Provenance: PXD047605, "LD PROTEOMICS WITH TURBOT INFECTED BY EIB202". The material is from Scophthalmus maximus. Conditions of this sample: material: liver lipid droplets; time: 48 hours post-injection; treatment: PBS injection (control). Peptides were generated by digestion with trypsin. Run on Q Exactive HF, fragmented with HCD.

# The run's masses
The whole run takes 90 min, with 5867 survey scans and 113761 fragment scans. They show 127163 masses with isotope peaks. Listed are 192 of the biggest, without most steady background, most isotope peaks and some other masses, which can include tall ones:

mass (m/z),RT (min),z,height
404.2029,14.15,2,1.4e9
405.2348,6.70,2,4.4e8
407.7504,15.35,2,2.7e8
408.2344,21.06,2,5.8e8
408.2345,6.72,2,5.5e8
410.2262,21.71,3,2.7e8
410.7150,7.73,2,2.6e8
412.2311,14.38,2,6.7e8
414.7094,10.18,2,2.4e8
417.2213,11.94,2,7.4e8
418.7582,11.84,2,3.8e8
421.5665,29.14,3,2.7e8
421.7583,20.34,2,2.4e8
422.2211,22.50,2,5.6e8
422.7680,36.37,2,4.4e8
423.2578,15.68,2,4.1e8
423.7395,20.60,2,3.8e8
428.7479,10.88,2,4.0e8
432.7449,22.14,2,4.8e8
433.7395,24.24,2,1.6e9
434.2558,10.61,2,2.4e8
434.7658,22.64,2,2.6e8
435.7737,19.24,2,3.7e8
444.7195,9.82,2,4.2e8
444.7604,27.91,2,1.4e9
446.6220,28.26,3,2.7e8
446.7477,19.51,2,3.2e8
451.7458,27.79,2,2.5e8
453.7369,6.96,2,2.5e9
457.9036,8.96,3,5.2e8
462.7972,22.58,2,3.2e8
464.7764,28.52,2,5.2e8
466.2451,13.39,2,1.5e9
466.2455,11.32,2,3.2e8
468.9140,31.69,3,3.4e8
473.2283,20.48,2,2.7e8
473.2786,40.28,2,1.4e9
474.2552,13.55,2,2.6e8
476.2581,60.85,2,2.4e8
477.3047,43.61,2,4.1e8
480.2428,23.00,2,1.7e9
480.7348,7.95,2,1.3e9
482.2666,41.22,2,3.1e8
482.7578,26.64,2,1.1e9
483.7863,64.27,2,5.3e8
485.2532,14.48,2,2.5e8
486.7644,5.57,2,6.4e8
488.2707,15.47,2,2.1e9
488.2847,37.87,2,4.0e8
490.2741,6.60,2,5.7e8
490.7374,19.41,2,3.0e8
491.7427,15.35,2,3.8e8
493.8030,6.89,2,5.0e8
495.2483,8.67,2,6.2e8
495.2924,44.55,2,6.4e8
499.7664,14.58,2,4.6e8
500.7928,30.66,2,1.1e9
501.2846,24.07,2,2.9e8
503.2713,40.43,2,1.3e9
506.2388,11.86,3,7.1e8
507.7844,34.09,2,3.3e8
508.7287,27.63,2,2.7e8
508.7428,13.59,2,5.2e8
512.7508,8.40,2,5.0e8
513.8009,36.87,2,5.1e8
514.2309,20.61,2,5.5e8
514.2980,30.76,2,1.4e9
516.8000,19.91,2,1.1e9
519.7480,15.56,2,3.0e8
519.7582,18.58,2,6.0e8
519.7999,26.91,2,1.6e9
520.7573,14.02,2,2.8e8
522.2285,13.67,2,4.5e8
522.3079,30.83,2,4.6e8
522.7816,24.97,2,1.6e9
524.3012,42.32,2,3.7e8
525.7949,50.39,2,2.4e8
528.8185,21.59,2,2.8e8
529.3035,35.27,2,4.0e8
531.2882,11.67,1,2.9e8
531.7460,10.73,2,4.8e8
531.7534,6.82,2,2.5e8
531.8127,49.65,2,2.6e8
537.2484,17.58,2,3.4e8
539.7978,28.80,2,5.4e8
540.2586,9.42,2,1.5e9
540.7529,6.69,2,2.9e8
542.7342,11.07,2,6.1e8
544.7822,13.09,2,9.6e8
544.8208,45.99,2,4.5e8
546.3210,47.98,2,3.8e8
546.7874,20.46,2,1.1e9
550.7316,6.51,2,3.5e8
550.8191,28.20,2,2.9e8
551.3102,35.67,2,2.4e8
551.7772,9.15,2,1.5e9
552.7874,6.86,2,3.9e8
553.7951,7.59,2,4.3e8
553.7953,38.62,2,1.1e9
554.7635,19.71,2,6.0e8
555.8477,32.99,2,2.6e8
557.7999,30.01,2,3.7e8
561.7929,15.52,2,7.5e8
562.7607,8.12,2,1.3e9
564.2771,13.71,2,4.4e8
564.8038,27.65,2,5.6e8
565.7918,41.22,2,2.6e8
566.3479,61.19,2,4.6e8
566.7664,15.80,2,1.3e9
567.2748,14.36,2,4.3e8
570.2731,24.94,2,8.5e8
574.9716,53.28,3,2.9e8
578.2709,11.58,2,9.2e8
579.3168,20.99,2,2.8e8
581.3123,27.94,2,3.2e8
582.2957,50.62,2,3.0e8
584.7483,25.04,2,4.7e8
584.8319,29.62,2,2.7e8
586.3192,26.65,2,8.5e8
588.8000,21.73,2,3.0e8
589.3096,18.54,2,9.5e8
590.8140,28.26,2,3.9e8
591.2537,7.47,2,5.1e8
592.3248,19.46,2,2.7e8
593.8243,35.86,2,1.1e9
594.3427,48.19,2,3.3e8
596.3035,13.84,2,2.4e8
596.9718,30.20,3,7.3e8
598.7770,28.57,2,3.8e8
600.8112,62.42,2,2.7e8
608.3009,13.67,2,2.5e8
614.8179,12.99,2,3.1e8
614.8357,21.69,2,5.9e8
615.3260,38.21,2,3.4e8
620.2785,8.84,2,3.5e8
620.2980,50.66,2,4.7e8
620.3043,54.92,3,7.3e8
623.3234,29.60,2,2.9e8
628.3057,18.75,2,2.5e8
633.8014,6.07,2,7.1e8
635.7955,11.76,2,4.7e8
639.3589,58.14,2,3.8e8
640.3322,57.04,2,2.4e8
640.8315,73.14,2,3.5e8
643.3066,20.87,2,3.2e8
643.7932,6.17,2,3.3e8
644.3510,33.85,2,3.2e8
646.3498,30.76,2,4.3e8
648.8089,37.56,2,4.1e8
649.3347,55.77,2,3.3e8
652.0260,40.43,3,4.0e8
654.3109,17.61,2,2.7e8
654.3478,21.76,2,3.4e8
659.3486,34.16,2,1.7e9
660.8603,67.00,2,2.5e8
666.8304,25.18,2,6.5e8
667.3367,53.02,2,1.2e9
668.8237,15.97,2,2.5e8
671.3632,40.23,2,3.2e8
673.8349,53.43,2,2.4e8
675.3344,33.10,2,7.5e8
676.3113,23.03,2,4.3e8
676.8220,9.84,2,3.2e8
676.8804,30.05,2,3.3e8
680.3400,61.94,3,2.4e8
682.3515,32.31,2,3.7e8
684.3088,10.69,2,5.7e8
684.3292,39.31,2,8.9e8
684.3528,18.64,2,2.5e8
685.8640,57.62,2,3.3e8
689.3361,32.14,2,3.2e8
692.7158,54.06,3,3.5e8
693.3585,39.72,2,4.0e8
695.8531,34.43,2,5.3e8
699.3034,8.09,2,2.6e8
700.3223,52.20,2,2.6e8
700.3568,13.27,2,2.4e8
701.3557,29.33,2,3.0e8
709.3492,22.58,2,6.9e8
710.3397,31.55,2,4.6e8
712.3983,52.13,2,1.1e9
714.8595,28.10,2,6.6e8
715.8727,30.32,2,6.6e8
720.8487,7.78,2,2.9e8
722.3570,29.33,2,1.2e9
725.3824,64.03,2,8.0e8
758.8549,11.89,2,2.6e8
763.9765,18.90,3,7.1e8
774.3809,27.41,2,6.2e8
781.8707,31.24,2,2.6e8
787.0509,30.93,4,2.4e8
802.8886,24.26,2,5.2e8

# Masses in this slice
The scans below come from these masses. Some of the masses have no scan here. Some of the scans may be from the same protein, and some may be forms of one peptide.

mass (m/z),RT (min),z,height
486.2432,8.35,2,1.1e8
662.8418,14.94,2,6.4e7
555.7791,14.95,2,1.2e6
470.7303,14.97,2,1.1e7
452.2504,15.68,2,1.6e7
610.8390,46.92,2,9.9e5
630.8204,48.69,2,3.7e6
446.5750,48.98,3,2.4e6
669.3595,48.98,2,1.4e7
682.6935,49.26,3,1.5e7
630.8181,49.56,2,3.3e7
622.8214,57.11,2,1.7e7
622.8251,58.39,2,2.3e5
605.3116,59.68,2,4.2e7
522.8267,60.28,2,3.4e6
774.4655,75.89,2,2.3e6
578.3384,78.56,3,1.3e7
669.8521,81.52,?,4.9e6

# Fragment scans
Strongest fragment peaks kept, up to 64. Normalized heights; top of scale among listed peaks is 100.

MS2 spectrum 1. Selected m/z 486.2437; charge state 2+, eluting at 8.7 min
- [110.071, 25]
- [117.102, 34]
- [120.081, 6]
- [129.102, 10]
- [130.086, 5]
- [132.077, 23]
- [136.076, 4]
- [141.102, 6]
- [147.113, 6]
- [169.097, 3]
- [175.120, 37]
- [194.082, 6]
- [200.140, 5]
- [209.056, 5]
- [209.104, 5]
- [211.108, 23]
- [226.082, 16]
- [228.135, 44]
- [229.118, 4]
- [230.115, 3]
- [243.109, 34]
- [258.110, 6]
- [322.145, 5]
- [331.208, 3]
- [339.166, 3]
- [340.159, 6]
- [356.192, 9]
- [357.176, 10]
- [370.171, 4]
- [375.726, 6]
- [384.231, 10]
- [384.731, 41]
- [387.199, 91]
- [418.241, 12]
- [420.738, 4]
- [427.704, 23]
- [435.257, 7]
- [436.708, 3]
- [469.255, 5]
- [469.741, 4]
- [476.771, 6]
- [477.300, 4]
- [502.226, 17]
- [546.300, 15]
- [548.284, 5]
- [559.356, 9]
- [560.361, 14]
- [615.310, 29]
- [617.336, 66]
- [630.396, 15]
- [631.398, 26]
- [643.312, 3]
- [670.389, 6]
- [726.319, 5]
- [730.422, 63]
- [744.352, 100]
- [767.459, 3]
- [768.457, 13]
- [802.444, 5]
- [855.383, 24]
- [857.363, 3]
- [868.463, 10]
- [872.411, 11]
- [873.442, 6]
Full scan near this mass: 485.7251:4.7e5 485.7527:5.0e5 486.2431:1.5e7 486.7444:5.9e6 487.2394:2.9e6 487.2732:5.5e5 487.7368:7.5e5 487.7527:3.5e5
Peak assignments:
y1 +R	175.120
y3 +PD	387.199
y4 +D	502.226
y5 +L	615.310
y6 +E	744.352
y7 +Q	872.411
y7^2+	436.708
b2 +VQ	228.135
b3 +E	357.176
y3-NH3	370.171
y7-NH3	855.383
y7-H2O^2+	427.704
b2-NH3	211.108
b3-H2O	339.166
a2	200.140
int(LD)	229.118
int(QE-CO)	230.115
int(QE)	258.110
Top candidate: VQELDPDR - almost certain
Apparently also in the isolation window: NQIAQSGVR (2+, m/z 486.76): b2 243.109, y3 331.208, b3 356.192, y4 418.241, y5 546.300, y6 617.336, y7 730.422

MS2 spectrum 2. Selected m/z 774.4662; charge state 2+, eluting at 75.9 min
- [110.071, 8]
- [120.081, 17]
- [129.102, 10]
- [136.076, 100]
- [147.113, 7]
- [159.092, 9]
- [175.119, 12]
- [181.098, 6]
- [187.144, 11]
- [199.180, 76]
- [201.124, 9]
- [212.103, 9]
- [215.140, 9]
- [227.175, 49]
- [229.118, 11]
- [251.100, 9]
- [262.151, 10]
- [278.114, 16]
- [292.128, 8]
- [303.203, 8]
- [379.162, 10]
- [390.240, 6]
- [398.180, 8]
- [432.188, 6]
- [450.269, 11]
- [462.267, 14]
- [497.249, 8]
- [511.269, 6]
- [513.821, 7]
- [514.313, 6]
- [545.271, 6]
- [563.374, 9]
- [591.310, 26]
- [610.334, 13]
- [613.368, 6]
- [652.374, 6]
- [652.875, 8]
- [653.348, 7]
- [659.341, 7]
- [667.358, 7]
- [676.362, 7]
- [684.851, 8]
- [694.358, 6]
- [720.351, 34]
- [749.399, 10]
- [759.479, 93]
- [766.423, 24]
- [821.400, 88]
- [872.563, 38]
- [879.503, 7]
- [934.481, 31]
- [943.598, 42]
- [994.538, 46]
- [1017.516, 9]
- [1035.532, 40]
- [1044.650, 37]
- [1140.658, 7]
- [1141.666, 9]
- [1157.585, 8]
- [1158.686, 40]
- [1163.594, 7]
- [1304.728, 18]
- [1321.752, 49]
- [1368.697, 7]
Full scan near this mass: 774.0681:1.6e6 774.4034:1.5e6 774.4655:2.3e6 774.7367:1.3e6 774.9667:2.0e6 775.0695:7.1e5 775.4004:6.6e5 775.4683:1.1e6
Peak assignments:
y1 +K	147.113
y3 +GV	303.203
y4 +F	450.269
y7 +PVL	759.479
y8 +L	872.563
y9 +A	943.598
y10 +T	1044.650
y11 +N	1158.686
y12 +Y	1321.752
b2 +II	227.175
b3 +Y	390.240
b6 +NTA	676.362
y1-H2O	129.102
y10-H2O^2+	513.821
y10-NH3^2+	514.313
y11-NH3	1141.666
y12-NH3	1304.728
y12-H2O^2+	652.374
y12-NH3^2+	652.875
b6-NH3	659.341
a2	199.180
int(YN)	278.114
int(YNT)	379.162
int(PVLFGV)	613.368
imm(F)	120.081
imm(Y)	136.076
Top candidate: IIYNTALPVLFGVK - almost certain

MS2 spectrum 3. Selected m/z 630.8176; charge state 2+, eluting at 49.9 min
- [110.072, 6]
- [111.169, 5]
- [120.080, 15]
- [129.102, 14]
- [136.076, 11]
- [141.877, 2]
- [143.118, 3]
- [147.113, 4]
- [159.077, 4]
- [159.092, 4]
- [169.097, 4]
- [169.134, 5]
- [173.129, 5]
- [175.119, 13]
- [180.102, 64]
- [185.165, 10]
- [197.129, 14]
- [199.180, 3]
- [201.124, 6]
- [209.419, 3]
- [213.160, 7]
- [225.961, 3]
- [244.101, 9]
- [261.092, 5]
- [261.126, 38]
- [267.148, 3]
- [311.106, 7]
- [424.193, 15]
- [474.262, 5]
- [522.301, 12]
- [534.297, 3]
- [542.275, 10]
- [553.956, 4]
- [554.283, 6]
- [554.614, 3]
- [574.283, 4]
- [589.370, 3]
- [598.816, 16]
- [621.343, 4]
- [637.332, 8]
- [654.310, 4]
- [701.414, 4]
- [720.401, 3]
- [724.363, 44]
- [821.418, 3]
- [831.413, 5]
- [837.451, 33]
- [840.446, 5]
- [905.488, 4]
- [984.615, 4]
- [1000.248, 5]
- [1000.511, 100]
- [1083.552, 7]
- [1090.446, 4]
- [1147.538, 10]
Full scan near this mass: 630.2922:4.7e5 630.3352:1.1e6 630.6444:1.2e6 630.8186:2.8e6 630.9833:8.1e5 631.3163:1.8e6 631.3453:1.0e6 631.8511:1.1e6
Peak assignments:
y1 +R	175.119
y4 +SFL	522.301
y5 +D	637.332
y6 +S	724.363
y7 +L	837.451
y8 +Y	1000.511
y9 +M(+15.99)	1147.538
y9^2+	574.283
b2 +IM(+15.99)	261.126
b3 +Y	424.193
y9-CH4SO	1083.552
y9-CH4SO^2+	542.275
b2-CH4SO	197.129
precursor-CH4SO^2+	598.816
int(LS-CO)	173.129
int(LS)	201.124
int(M(+15.99)Y)	311.106
imm(F)	120.080
imm(Y)	136.076
Top candidate: IM(+15.99)YLSDSFLR - almost certain

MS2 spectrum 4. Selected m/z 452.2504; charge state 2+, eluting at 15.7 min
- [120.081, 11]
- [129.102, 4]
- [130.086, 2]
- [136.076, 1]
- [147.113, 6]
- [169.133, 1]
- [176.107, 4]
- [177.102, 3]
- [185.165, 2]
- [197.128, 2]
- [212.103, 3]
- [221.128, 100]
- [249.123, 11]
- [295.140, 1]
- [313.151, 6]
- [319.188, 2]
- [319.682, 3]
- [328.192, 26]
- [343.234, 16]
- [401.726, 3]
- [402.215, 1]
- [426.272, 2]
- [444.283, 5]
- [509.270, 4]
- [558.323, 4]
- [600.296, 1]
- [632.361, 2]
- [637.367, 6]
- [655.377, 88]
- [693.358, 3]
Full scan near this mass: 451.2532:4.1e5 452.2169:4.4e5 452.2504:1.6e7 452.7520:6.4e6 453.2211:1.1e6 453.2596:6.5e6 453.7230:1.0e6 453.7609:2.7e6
Peak assignments:
y1 +K	147.113
y3 +PV	343.234
y4 +T	444.283
y5 +N	558.323
y6 +P	655.377
y6^2+	328.192
y7^2+ +F	401.726
b2 +TF	249.123
y1-H2O	129.102
y1-NH3	130.086
y4-H2O	426.272
y6-H2O	637.367
y6-H2O^2+	319.188
y6-NH3^2+	319.682
a2	221.128
int(PV-CO)	169.133
int(PV)	197.128
int(PN)	212.103
int(PNT-H2O)	295.140
int(PNT)	313.151
int(PNTPV)	509.270
imm(F)	120.081
Top candidate: TFPNTPVK - almost certain

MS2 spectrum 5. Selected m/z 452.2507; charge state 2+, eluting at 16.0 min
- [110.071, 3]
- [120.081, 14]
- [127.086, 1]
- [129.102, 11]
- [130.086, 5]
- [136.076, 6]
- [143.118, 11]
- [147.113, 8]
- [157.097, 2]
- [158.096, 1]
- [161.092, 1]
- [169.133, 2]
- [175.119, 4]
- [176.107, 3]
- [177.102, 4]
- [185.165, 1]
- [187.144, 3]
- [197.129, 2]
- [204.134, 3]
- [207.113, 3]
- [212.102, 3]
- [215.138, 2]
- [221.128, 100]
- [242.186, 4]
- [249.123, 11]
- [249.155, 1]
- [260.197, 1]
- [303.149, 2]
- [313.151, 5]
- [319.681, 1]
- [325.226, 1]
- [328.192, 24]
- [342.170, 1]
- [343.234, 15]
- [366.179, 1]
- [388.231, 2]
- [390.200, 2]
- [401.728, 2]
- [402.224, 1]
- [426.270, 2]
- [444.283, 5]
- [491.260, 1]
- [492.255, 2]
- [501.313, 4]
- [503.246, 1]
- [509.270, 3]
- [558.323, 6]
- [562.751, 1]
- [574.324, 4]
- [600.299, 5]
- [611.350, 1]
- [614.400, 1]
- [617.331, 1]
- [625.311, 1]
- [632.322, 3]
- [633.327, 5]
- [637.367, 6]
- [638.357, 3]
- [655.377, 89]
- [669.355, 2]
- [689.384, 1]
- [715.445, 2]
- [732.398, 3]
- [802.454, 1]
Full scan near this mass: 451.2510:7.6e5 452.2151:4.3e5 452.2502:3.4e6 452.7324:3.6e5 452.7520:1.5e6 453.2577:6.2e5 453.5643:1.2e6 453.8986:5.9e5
Same precursor as scan 4 and at about the same time. Shared peaks include that scan's b2, y1, y3, y4, y5, y6, y6^2+ and y7^2+.
Peak assignments:
y1 +K	147.113
y3 +PV	343.234
y4 +T	444.283
y5 +N	558.323
y6 +P	655.377
y6^2+	328.192
y7^2+ +F	401.728
b2 +TF	249.123
y1-H2O	129.102
y1-NH3	130.086
y3-H2O	325.226
y4-H2O	426.270
y6-H2O	637.367
y6-NH3	638.357
y6-NH3^2+	319.681
a2	221.128
int(PV-CO)	169.133
int(PV)	197.129
int(PN)	212.102
int(PNT)	313.151
int(PNTPV)	509.270
imm(F)	120.081
Top candidate: TFPNTPVK - almost certain

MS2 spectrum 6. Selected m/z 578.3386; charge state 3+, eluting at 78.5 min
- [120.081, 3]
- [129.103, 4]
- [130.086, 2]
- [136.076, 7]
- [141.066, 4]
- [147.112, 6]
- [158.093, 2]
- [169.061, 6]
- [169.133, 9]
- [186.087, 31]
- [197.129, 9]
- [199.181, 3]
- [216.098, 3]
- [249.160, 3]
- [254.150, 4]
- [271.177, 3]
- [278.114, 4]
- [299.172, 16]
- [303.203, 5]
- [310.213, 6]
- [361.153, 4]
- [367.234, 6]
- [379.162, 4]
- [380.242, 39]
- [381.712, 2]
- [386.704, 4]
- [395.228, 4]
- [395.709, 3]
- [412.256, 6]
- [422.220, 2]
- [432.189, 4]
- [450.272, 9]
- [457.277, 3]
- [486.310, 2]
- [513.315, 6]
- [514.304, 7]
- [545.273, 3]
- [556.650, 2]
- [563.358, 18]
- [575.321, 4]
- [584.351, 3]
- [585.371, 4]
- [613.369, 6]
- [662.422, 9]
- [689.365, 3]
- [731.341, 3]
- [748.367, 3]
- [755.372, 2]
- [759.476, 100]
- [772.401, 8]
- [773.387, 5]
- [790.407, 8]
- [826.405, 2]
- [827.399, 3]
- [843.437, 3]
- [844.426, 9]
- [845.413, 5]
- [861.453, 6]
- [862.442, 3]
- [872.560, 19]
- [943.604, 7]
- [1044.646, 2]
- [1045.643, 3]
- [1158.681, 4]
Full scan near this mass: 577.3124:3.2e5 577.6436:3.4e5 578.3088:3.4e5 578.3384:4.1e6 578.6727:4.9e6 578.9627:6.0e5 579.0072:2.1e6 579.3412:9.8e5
Compared with scan 2, this peptide measures about 185.08 Da heavier. The peaks in common include that scan's y1, y3, y4, y7, y8, y9, y10 and y11. Moved by the same mass: scan 2's b2 to 412.256 (b4 here), b3 to 575.321 (b5 here), b6 to 861.453 (b8 here).
Peak assignments:
y1 +K	147.112
y3 +GV	303.203
y4 +F	450.272
y5 +L	563.358
y6 +V	662.422
y7 +P	759.476
y7^2+	380.242
y8 +L	872.560
y9 +A	943.604
y10 +T	1044.646
y11 +N	1158.681
b2 +AN	186.087
b3 +I	299.172
b4 +I	412.256
b5 +Y	575.321
b6 +N	689.365
b7 +T	790.407
b8 +A	861.453
y1-H2O	129.103
y1-NH3	130.086
b2-NH3	169.061
b4-NH3	395.228
b7-H2O	772.401
b7-NH3	773.387
b8-H2O	843.437
b8-NH3	844.426
a2	158.093
a3	271.177
int(PV-CO)	169.133
int(PV)	197.129
int(NT)	216.098
int(YN)	278.114
int(LPV)	310.213
int(YNT-H2O)	361.153
int(YNT)	379.162
int(PVLFG)	514.304
int(PVLFGV)	613.369
imm(F)	120.081
imm(Y)	136.076
y10 13C	1045.643
Top candidate: ANIIYNTALPVLFGVK - almost certain

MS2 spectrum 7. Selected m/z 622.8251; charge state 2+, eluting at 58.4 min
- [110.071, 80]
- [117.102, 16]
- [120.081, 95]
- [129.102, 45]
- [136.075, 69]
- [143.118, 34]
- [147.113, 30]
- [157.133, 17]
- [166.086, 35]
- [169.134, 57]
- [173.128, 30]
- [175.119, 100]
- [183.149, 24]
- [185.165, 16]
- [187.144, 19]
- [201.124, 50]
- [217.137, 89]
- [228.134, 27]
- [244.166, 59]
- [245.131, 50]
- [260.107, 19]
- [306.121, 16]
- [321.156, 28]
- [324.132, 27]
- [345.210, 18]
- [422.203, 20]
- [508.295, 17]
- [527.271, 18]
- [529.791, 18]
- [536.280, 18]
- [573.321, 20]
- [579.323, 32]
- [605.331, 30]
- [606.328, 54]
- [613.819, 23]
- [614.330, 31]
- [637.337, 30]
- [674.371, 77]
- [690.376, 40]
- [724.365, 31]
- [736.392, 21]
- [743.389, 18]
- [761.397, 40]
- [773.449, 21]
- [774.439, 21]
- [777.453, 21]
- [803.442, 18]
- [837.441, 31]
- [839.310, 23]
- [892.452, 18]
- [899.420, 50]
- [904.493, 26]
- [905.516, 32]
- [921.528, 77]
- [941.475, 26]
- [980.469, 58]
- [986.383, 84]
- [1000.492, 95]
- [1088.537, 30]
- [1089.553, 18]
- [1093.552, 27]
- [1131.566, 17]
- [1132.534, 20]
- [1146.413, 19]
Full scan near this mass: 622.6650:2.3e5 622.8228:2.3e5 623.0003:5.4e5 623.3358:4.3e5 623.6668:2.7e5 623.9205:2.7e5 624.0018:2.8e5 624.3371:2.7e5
Relative to scan 3, this peptide measures about 15.98 Da lighter. The peaks in common include that scan's y1, y5, y6, y7 and y8. Moved by the same mass: that scan's y9 to 1131.566.
Peak assignments:
y1 +R	175.119
y5	637.337
y6 +S	724.365
y7 +L	837.441
y8 +Y	1000.492
y9 +M	1131.566
b2 +IM	245.131
a2	217.137
precursor-H2O^2+	613.819
imm(F)	120.081
imm(Y)	136.075
Top candidate: IMYLSDSFLR - highly likely
Apparently also in the isolation window: GLEHVTVEDLVTEVTPK (3+, m/z 622.67): y1 147.113, y2 244.166, b5 536.280, y5 573.321, y6 674.371, b9 980.469, b10 1093.552

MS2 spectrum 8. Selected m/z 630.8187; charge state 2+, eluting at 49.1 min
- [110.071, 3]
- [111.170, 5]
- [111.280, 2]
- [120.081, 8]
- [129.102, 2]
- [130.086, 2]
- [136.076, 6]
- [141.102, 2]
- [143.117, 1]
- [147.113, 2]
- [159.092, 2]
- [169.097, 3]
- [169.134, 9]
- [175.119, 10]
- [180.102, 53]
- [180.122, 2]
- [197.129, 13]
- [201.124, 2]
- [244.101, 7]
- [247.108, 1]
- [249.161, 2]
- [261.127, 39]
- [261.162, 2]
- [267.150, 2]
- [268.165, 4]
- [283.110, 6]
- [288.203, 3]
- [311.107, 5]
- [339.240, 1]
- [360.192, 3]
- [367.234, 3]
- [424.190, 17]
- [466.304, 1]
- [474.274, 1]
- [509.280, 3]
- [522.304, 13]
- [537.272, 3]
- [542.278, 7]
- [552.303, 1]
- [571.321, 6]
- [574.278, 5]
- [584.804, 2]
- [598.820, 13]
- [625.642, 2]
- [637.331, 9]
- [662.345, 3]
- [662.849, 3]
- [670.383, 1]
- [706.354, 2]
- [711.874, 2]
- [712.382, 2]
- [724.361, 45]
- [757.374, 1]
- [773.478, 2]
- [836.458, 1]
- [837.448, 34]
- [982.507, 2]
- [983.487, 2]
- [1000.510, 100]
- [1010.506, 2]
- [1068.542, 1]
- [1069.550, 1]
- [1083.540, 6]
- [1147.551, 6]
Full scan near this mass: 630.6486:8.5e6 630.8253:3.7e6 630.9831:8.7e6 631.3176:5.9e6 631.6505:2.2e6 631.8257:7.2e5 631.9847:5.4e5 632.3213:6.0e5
Same precursor as scan 3. Recurring here: scan 3's y1, y4, y5, y6, y7, y8, y9 and y9^2+.
Peak assignments:
y1 +R	175.119
y2 +L	288.203
y4 +SF	522.304
y5 +D	637.331
y6 +S	724.361
y7 +L	837.448
y8 +Y	1000.510
y9 +M(+15.99)	1147.551
y9^2+	574.278
b2 +IM(+15.99)	261.127
b3 +Y	424.190
b4 +L	537.272
y6-H2O	706.354
y8-H2O	982.507
y8-NH3	983.487
y9-CH4SO^2+	542.278
b3-CH4SO	360.192
a4	509.280
precursor-CH4SO^2+	598.820
int(LS)	201.124
int(FL)	261.162
int(M(+15.99)Y-CO)	283.110
int(M(+15.99)Y)	311.107
imm(F)	120.081
imm(Y)	136.076
Top candidate: IM(+15.99)YLSDSFLR - almost certain
Apparently also in the isolation window: VPAVVVGVVGM(+15.99)GHVPGIER (3+, m/z 630.02): b2 197.129, b3 268.165, b4 367.234, b5 466.304, y5 571.321

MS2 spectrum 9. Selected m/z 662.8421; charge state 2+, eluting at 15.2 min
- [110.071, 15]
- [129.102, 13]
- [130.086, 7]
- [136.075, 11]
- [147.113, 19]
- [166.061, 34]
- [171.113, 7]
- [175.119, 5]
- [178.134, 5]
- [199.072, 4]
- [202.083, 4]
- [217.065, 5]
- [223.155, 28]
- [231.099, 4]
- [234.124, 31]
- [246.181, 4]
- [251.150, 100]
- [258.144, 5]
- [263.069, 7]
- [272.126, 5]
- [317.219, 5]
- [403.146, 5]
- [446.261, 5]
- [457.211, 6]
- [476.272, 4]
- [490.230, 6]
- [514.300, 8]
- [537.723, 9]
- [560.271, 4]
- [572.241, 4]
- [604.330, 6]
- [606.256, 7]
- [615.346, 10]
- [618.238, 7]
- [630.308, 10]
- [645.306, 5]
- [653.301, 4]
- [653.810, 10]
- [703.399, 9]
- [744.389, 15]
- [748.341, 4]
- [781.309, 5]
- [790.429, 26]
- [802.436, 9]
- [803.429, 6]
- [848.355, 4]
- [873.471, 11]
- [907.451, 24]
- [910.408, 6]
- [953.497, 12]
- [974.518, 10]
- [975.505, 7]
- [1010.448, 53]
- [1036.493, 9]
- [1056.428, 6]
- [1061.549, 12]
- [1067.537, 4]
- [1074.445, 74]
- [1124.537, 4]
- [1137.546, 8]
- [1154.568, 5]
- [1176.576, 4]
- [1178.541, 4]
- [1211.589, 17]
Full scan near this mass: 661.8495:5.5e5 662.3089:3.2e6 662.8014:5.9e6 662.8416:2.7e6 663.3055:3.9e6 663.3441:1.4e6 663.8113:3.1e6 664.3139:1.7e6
Peak assignments:
y1 +K	147.113
y4 +TVE	476.272
y5 +Q	604.330
y6 +V	703.399
y7 +S	790.429
y8 +Y	953.497
y9 +N	1067.537
y10 +S	1154.568
y11 +G	1211.589
b2 +IG	171.113
b3 +S	258.144
y1-H2O	129.102
y1-NH3	130.086
y10-NH3	1137.546
imm(Y)	136.075
Top candidate: IGSNYSVQTVEK - almost certain

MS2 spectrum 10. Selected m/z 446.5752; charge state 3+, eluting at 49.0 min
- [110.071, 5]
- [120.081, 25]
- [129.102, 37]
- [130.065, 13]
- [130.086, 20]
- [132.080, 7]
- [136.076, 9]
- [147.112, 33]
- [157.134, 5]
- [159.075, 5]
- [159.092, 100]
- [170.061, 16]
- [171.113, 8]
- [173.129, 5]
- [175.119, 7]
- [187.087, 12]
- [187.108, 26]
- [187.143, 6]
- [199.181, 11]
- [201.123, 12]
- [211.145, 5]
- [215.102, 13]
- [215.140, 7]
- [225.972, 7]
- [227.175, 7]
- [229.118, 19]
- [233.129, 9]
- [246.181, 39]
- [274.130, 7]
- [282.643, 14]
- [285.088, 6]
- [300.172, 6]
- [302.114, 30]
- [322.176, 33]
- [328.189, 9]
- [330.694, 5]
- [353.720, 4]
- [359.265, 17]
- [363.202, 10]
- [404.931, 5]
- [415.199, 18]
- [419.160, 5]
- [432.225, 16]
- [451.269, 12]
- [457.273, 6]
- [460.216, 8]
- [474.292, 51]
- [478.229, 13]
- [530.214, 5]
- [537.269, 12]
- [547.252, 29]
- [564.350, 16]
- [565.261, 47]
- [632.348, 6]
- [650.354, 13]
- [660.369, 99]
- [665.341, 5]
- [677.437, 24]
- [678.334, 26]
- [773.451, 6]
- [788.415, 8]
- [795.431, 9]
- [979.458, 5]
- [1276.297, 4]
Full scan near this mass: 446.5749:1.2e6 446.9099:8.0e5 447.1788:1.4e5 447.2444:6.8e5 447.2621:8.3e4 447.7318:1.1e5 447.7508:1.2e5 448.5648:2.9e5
Peak assignments:
y1 +K	147.112
y2 +V	246.181
y3 +I	359.265
y4 +D	474.292
y5 +W	660.369
y6 +L	773.451
b3 +KYA	363.202
b4 +D	478.229
b5 +S	565.261
b8 +LWD	979.458
y1-H2O	129.102
y1-NH3	130.086
y5-NH3^2+	322.176
b4-H2O	460.216
b5-H2O	547.252
b5-H2O^2+	274.130
a5	537.269
int(SL-CO)	173.129
int(SL)	201.123
int(DI)	229.118
int(LW)	300.172
int(WD)	302.114
int(LWD)	415.199
imm(Y)	136.076
imm(W)	159.092
Top candidate: KYADSLWDIVK - almost certain
Apparently also in the isolation window: DVLLLYR (2+, m/z 446.27): y1 175.119, b2 215.102, b3 328.189, y3 451.269, y4 564.350, y5 677.437

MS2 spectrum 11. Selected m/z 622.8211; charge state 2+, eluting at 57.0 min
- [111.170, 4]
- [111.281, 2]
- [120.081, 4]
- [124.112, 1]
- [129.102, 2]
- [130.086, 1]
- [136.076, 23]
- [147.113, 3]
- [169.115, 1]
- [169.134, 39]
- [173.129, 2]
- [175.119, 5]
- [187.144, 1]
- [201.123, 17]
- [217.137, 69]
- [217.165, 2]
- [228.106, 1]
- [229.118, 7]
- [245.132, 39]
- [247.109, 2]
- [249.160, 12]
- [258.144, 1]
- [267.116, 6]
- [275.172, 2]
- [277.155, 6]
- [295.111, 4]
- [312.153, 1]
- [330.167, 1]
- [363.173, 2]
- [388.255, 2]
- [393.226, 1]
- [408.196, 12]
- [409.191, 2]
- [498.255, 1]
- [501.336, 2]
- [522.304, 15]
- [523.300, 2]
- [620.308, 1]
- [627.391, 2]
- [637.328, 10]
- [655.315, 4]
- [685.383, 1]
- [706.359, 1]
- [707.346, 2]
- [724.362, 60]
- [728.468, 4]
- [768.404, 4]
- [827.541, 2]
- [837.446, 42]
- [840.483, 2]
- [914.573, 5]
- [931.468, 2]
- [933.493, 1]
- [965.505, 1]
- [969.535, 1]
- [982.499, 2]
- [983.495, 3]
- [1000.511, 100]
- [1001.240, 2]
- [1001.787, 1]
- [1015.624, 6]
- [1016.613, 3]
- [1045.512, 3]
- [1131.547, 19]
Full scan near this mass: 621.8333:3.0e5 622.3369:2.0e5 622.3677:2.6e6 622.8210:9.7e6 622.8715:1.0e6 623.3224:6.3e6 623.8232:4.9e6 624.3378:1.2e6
The same precursor as scan 7. The peaks in common include that scan's b2, y1, y5, y6, y7, y8 and y9.
Peak assignments:
y1 +R	175.119
y4 +SFL	522.304
y5 +D	637.328
y6 +S	724.362
y7 +L	837.446
y8 +Y	1000.511
y9 +M	1131.547
b2 +IM	245.132
b3 +Y	408.196
y5-NH3	620.308
y8-H2O	982.499
a2	217.137
int(LS-CO)	173.129
int(LS)	201.123
int(YL-CO)	249.160
int(MY-CO)	267.116
int(YL)	277.155
int(MY)	295.111
imm(F)	120.081
imm(Y)	136.076
Top candidate: IMYLSDSFLR - almost certain
Apparently also in the isolation window: DLTSVNILLQK (2+, m/z 622.37): y1 147.113, b2 229.118, y2 275.172, b3 330.167, y3 388.255, y4 501.336, y6 728.468, y8 914.573

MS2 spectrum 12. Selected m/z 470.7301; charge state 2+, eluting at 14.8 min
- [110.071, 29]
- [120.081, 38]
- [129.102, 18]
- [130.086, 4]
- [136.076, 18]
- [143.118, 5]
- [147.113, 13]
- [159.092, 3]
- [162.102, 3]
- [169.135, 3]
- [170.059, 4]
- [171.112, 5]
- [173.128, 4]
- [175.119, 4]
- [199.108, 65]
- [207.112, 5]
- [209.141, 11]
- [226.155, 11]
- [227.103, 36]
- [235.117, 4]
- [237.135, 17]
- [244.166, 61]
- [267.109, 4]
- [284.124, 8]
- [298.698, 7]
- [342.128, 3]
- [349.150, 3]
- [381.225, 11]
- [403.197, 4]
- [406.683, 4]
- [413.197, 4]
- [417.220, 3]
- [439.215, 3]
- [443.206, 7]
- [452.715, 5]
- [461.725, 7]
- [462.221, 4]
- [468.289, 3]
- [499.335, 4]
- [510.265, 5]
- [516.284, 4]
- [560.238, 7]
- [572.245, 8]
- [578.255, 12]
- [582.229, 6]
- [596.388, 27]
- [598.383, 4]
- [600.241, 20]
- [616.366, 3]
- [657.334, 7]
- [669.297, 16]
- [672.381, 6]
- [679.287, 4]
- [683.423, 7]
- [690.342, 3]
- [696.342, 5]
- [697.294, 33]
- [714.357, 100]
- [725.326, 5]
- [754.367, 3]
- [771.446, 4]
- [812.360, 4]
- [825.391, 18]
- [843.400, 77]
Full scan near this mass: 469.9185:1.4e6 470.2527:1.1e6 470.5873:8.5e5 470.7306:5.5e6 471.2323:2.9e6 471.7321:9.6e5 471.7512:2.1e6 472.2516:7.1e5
Peak assignments:
y1 +K	147.113
y2 +P	244.166
y3 +H	381.225
y4 +E	510.265
y5 +F	657.334
y6 +G	714.357
y7 +E	843.400
b2 +PE	227.103
b3 +G	284.124
b5 +FE	560.238
b6 +H	697.294
b6^2+	349.150
y1-H2O	129.102
y1-NH3	130.086
y2-H2O	226.155
y6-H2O	696.342
y7-H2O	825.391
y7-H2O^2+	413.197
b6-H2O	679.287
a2	199.108
a6	669.297
precursor-H2O^2+	461.725
precursor-NH3^2+	462.221
int(HP)	235.117
int(EH)	267.109
imm(H)	110.071
imm(F)	120.081
Top candidate: PEGFEHPK - almost certain

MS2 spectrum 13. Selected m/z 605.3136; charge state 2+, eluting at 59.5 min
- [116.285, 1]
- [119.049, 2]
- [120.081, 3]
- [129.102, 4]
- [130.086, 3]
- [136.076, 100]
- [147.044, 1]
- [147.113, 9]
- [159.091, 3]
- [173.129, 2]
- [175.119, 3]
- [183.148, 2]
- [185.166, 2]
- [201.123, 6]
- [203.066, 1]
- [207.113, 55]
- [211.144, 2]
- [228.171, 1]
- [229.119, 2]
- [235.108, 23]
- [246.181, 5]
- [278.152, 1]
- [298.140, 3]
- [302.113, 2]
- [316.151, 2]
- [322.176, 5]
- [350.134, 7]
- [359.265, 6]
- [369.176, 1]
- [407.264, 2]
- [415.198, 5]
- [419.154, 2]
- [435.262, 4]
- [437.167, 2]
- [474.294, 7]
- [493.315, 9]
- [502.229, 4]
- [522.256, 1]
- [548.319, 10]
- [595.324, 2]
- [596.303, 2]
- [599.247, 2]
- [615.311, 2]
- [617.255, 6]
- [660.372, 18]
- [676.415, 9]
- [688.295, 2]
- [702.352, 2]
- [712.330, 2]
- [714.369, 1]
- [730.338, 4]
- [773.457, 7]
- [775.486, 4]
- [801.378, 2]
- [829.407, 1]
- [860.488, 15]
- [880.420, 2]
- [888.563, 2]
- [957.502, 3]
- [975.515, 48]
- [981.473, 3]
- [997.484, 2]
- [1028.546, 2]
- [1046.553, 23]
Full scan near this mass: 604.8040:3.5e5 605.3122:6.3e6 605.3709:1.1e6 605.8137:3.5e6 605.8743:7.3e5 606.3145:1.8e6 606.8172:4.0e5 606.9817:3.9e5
Against scan 10, the neutral mass is about 128.09 Da lighter. Recurring here: scan 10's y1, y2, y3, y4, y5 and y6. Shifted by that mass: that scan's b3 to 235.108 (b2 here), b4 to 350.134 (b3 here), b5 to 437.167 (b4 here).
Peak assignments:
y1 +K	147.113
y2 +V	246.181
y3 +I	359.265
y4 +D	474.294
y5 +W	660.372
y6 +L	773.457
y7 +S	860.488
y8 +D	975.515
y9 +A	1046.553
b2 +YA	235.108
b3 +D	350.134
b4 +S	437.167
y1-H2O	129.102
y1-NH3	130.086
y2-H2O	228.171
y5-NH3^2+	322.176
y8-H2O	957.502
y9-H2O	1028.546
b4-H2O	419.154
a2	207.113
precursor-H2O^2+	596.303
int(SL-CO)	173.129
int(SL)	201.123
int(DS)	203.066
int(DI)	229.119
int(DSL-H2O)	298.140
int(WD)	302.113
int(DSL)	316.151
int(LWD)	415.198
int(DSLW)	502.229
imm(Y)	136.076
imm(W)	159.091
Top candidate: YADSLWDIVK - almost certain

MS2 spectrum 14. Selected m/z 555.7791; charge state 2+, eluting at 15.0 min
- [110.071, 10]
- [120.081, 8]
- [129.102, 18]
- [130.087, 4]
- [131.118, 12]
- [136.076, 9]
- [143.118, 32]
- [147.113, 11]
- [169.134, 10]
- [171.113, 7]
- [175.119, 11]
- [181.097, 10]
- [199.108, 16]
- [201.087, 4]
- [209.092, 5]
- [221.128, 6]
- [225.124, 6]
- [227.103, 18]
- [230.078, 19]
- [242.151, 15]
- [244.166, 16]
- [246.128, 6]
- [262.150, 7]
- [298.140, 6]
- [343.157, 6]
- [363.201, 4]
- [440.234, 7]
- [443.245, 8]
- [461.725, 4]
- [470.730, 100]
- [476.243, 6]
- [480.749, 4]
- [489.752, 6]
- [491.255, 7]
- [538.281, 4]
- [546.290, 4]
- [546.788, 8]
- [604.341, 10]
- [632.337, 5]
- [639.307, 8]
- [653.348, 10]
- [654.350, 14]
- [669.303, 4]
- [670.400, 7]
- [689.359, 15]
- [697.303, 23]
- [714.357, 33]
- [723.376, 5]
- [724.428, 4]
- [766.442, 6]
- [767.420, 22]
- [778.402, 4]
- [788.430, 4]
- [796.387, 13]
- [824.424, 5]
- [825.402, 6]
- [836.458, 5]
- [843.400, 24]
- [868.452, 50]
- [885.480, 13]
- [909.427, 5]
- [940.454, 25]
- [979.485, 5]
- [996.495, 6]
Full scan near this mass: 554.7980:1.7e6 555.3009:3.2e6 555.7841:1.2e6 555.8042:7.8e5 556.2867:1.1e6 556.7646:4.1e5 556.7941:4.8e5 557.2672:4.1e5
Relative to scan 12, this peptide measures about 170.10 Da heavier. Shared peaks include scan 12's y1, y2, y6 and y7.
Peak assignments:
y1 +K	147.113
y2 +P	244.166
y6	714.357
y7 +E	843.400
y8 +P	940.454
y8^2+	470.730
b2 +GL	171.113
y1-H2O	129.102
y1-NH3	130.087
y8-H2O^2+	461.725
a2	143.118
imm(H)	110.071
imm(F)	120.081
Top candidate: GLPEGFEHPK - highly likely

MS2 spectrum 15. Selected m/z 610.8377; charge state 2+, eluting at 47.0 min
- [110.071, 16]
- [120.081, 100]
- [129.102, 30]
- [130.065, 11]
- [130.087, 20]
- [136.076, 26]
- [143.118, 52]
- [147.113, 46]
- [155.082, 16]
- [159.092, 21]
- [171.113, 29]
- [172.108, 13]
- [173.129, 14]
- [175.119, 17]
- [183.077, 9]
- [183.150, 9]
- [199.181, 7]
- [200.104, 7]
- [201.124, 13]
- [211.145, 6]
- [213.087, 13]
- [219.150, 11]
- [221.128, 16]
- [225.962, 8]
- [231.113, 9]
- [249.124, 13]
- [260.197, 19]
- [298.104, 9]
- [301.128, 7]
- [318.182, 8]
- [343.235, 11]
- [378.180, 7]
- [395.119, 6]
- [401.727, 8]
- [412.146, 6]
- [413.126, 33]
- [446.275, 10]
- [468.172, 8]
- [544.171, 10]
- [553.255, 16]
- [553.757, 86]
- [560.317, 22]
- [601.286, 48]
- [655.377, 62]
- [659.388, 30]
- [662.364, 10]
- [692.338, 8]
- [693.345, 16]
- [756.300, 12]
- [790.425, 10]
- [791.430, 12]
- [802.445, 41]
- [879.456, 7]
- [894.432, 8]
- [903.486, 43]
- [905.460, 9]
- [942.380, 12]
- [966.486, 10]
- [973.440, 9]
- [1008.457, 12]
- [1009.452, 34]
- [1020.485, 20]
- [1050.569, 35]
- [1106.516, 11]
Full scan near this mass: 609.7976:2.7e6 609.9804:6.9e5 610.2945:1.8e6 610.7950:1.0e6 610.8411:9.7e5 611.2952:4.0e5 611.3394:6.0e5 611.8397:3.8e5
Compared with scan 5, this peptide measures about 317.17 Da heavier. Recurring here: that scan's y1, y3, y6 and y7^2+.
Peak assignments:
y1 +K	147.113
y3 +PV	343.235
y6 +PNT	655.377
y7 +F	802.445
y7^2+	401.727
y8 +T	903.486
y9 +F	1050.569
b2 +AV	171.113
b3 +F	318.182
y1-H2O	129.102
y1-NH3	130.087
a2	143.118
imm(F)	120.081
Top candidate: AVFTFPNTPVK - almost certain

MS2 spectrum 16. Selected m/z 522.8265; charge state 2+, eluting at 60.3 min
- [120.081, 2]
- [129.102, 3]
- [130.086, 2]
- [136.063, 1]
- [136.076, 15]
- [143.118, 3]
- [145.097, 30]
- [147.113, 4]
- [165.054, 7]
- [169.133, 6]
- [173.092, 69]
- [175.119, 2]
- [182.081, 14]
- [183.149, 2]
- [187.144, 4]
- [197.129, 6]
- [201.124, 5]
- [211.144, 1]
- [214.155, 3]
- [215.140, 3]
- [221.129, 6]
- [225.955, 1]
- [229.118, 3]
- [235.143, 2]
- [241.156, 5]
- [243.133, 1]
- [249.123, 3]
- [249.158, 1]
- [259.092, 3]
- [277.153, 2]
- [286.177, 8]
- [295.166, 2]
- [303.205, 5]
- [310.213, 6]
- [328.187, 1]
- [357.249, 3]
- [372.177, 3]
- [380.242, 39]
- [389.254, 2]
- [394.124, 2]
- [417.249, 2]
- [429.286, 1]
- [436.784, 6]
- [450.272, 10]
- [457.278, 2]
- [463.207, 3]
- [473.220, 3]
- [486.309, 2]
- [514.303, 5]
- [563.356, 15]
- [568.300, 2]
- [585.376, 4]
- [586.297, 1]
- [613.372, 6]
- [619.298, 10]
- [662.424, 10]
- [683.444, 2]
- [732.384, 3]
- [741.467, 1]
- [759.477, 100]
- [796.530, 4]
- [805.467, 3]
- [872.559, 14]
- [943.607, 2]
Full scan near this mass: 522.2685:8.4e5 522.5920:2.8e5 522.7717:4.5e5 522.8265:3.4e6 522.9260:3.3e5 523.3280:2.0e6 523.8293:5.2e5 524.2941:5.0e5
Compared with scan 2, this peptide measures about 503.28 Da lighter. The peaks in common include that scan's y1, y3, y4, y7, y8 and y9.
Peak assignments:
y1 +K	147.113
y3 +GV	303.205
y4 +F	450.272
y5 +L	563.356
y6 +V	662.424
y7 +P	759.477
y7^2+	380.242
y8 +L	872.559
y8^2+	436.784
y9 +A	943.607
b2 +TA	173.092
b3 +L	286.177
y1-H2O	129.102
y1-NH3	130.086
a2	145.097
int(PV-CO)	169.133
int(LP-CO)	183.149
int(PV)	197.129
int(LP)	211.144
int(LPV)	310.213
int(VLFG)	417.249
int(PVLF)	457.278
int(PVLFG)	514.303
int(PVLFGV)	613.372
imm(F)	120.081
Top candidate: TALPVLFGVK - almost certain

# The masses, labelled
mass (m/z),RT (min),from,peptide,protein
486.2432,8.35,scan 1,VQELDPDR,sqor
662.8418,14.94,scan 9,IGSNYSVQTVEK,sqor
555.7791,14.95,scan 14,GLPEGFEHPK,sqor
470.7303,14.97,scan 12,PEGFEHPK,sqor
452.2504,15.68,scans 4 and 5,TFPNTPVK,sqor
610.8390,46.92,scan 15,AVFTFPNTPVK,sqor
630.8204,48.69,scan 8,IM(+15.99)YLSDSFLR,sqor
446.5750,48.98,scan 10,KYADSLWDIVK,sqor
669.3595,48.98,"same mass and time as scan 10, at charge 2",KYADSLWDIVK,sqor
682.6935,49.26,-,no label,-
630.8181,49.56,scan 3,IM(+15.99)YLSDSFLR,sqor
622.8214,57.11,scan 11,IMYLSDSFLR,sqor
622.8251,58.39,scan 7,IMYLSDSFLR,sqor
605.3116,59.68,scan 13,YADSLWDIVK,sqor
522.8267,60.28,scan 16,TALPVLFGVK,sqor
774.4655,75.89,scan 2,IIYNTALPVLFGVK,sqor
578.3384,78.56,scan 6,ANIIYNTALPVLFGVK,sqor
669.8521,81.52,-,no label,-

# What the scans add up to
- Scans 1, 2, 3, 4, 5, 6, 7, 8, 9, 10, 11, 12, 13, 14, 15 and 16: 12 peptides of Sulfide:quinone oxidoreductase, mitochondrial (sqor, A0A8D3AGT1). These scans cover residues 116-123, 154-175, 188-198, 206-215 and 223-249 of its 448 residues.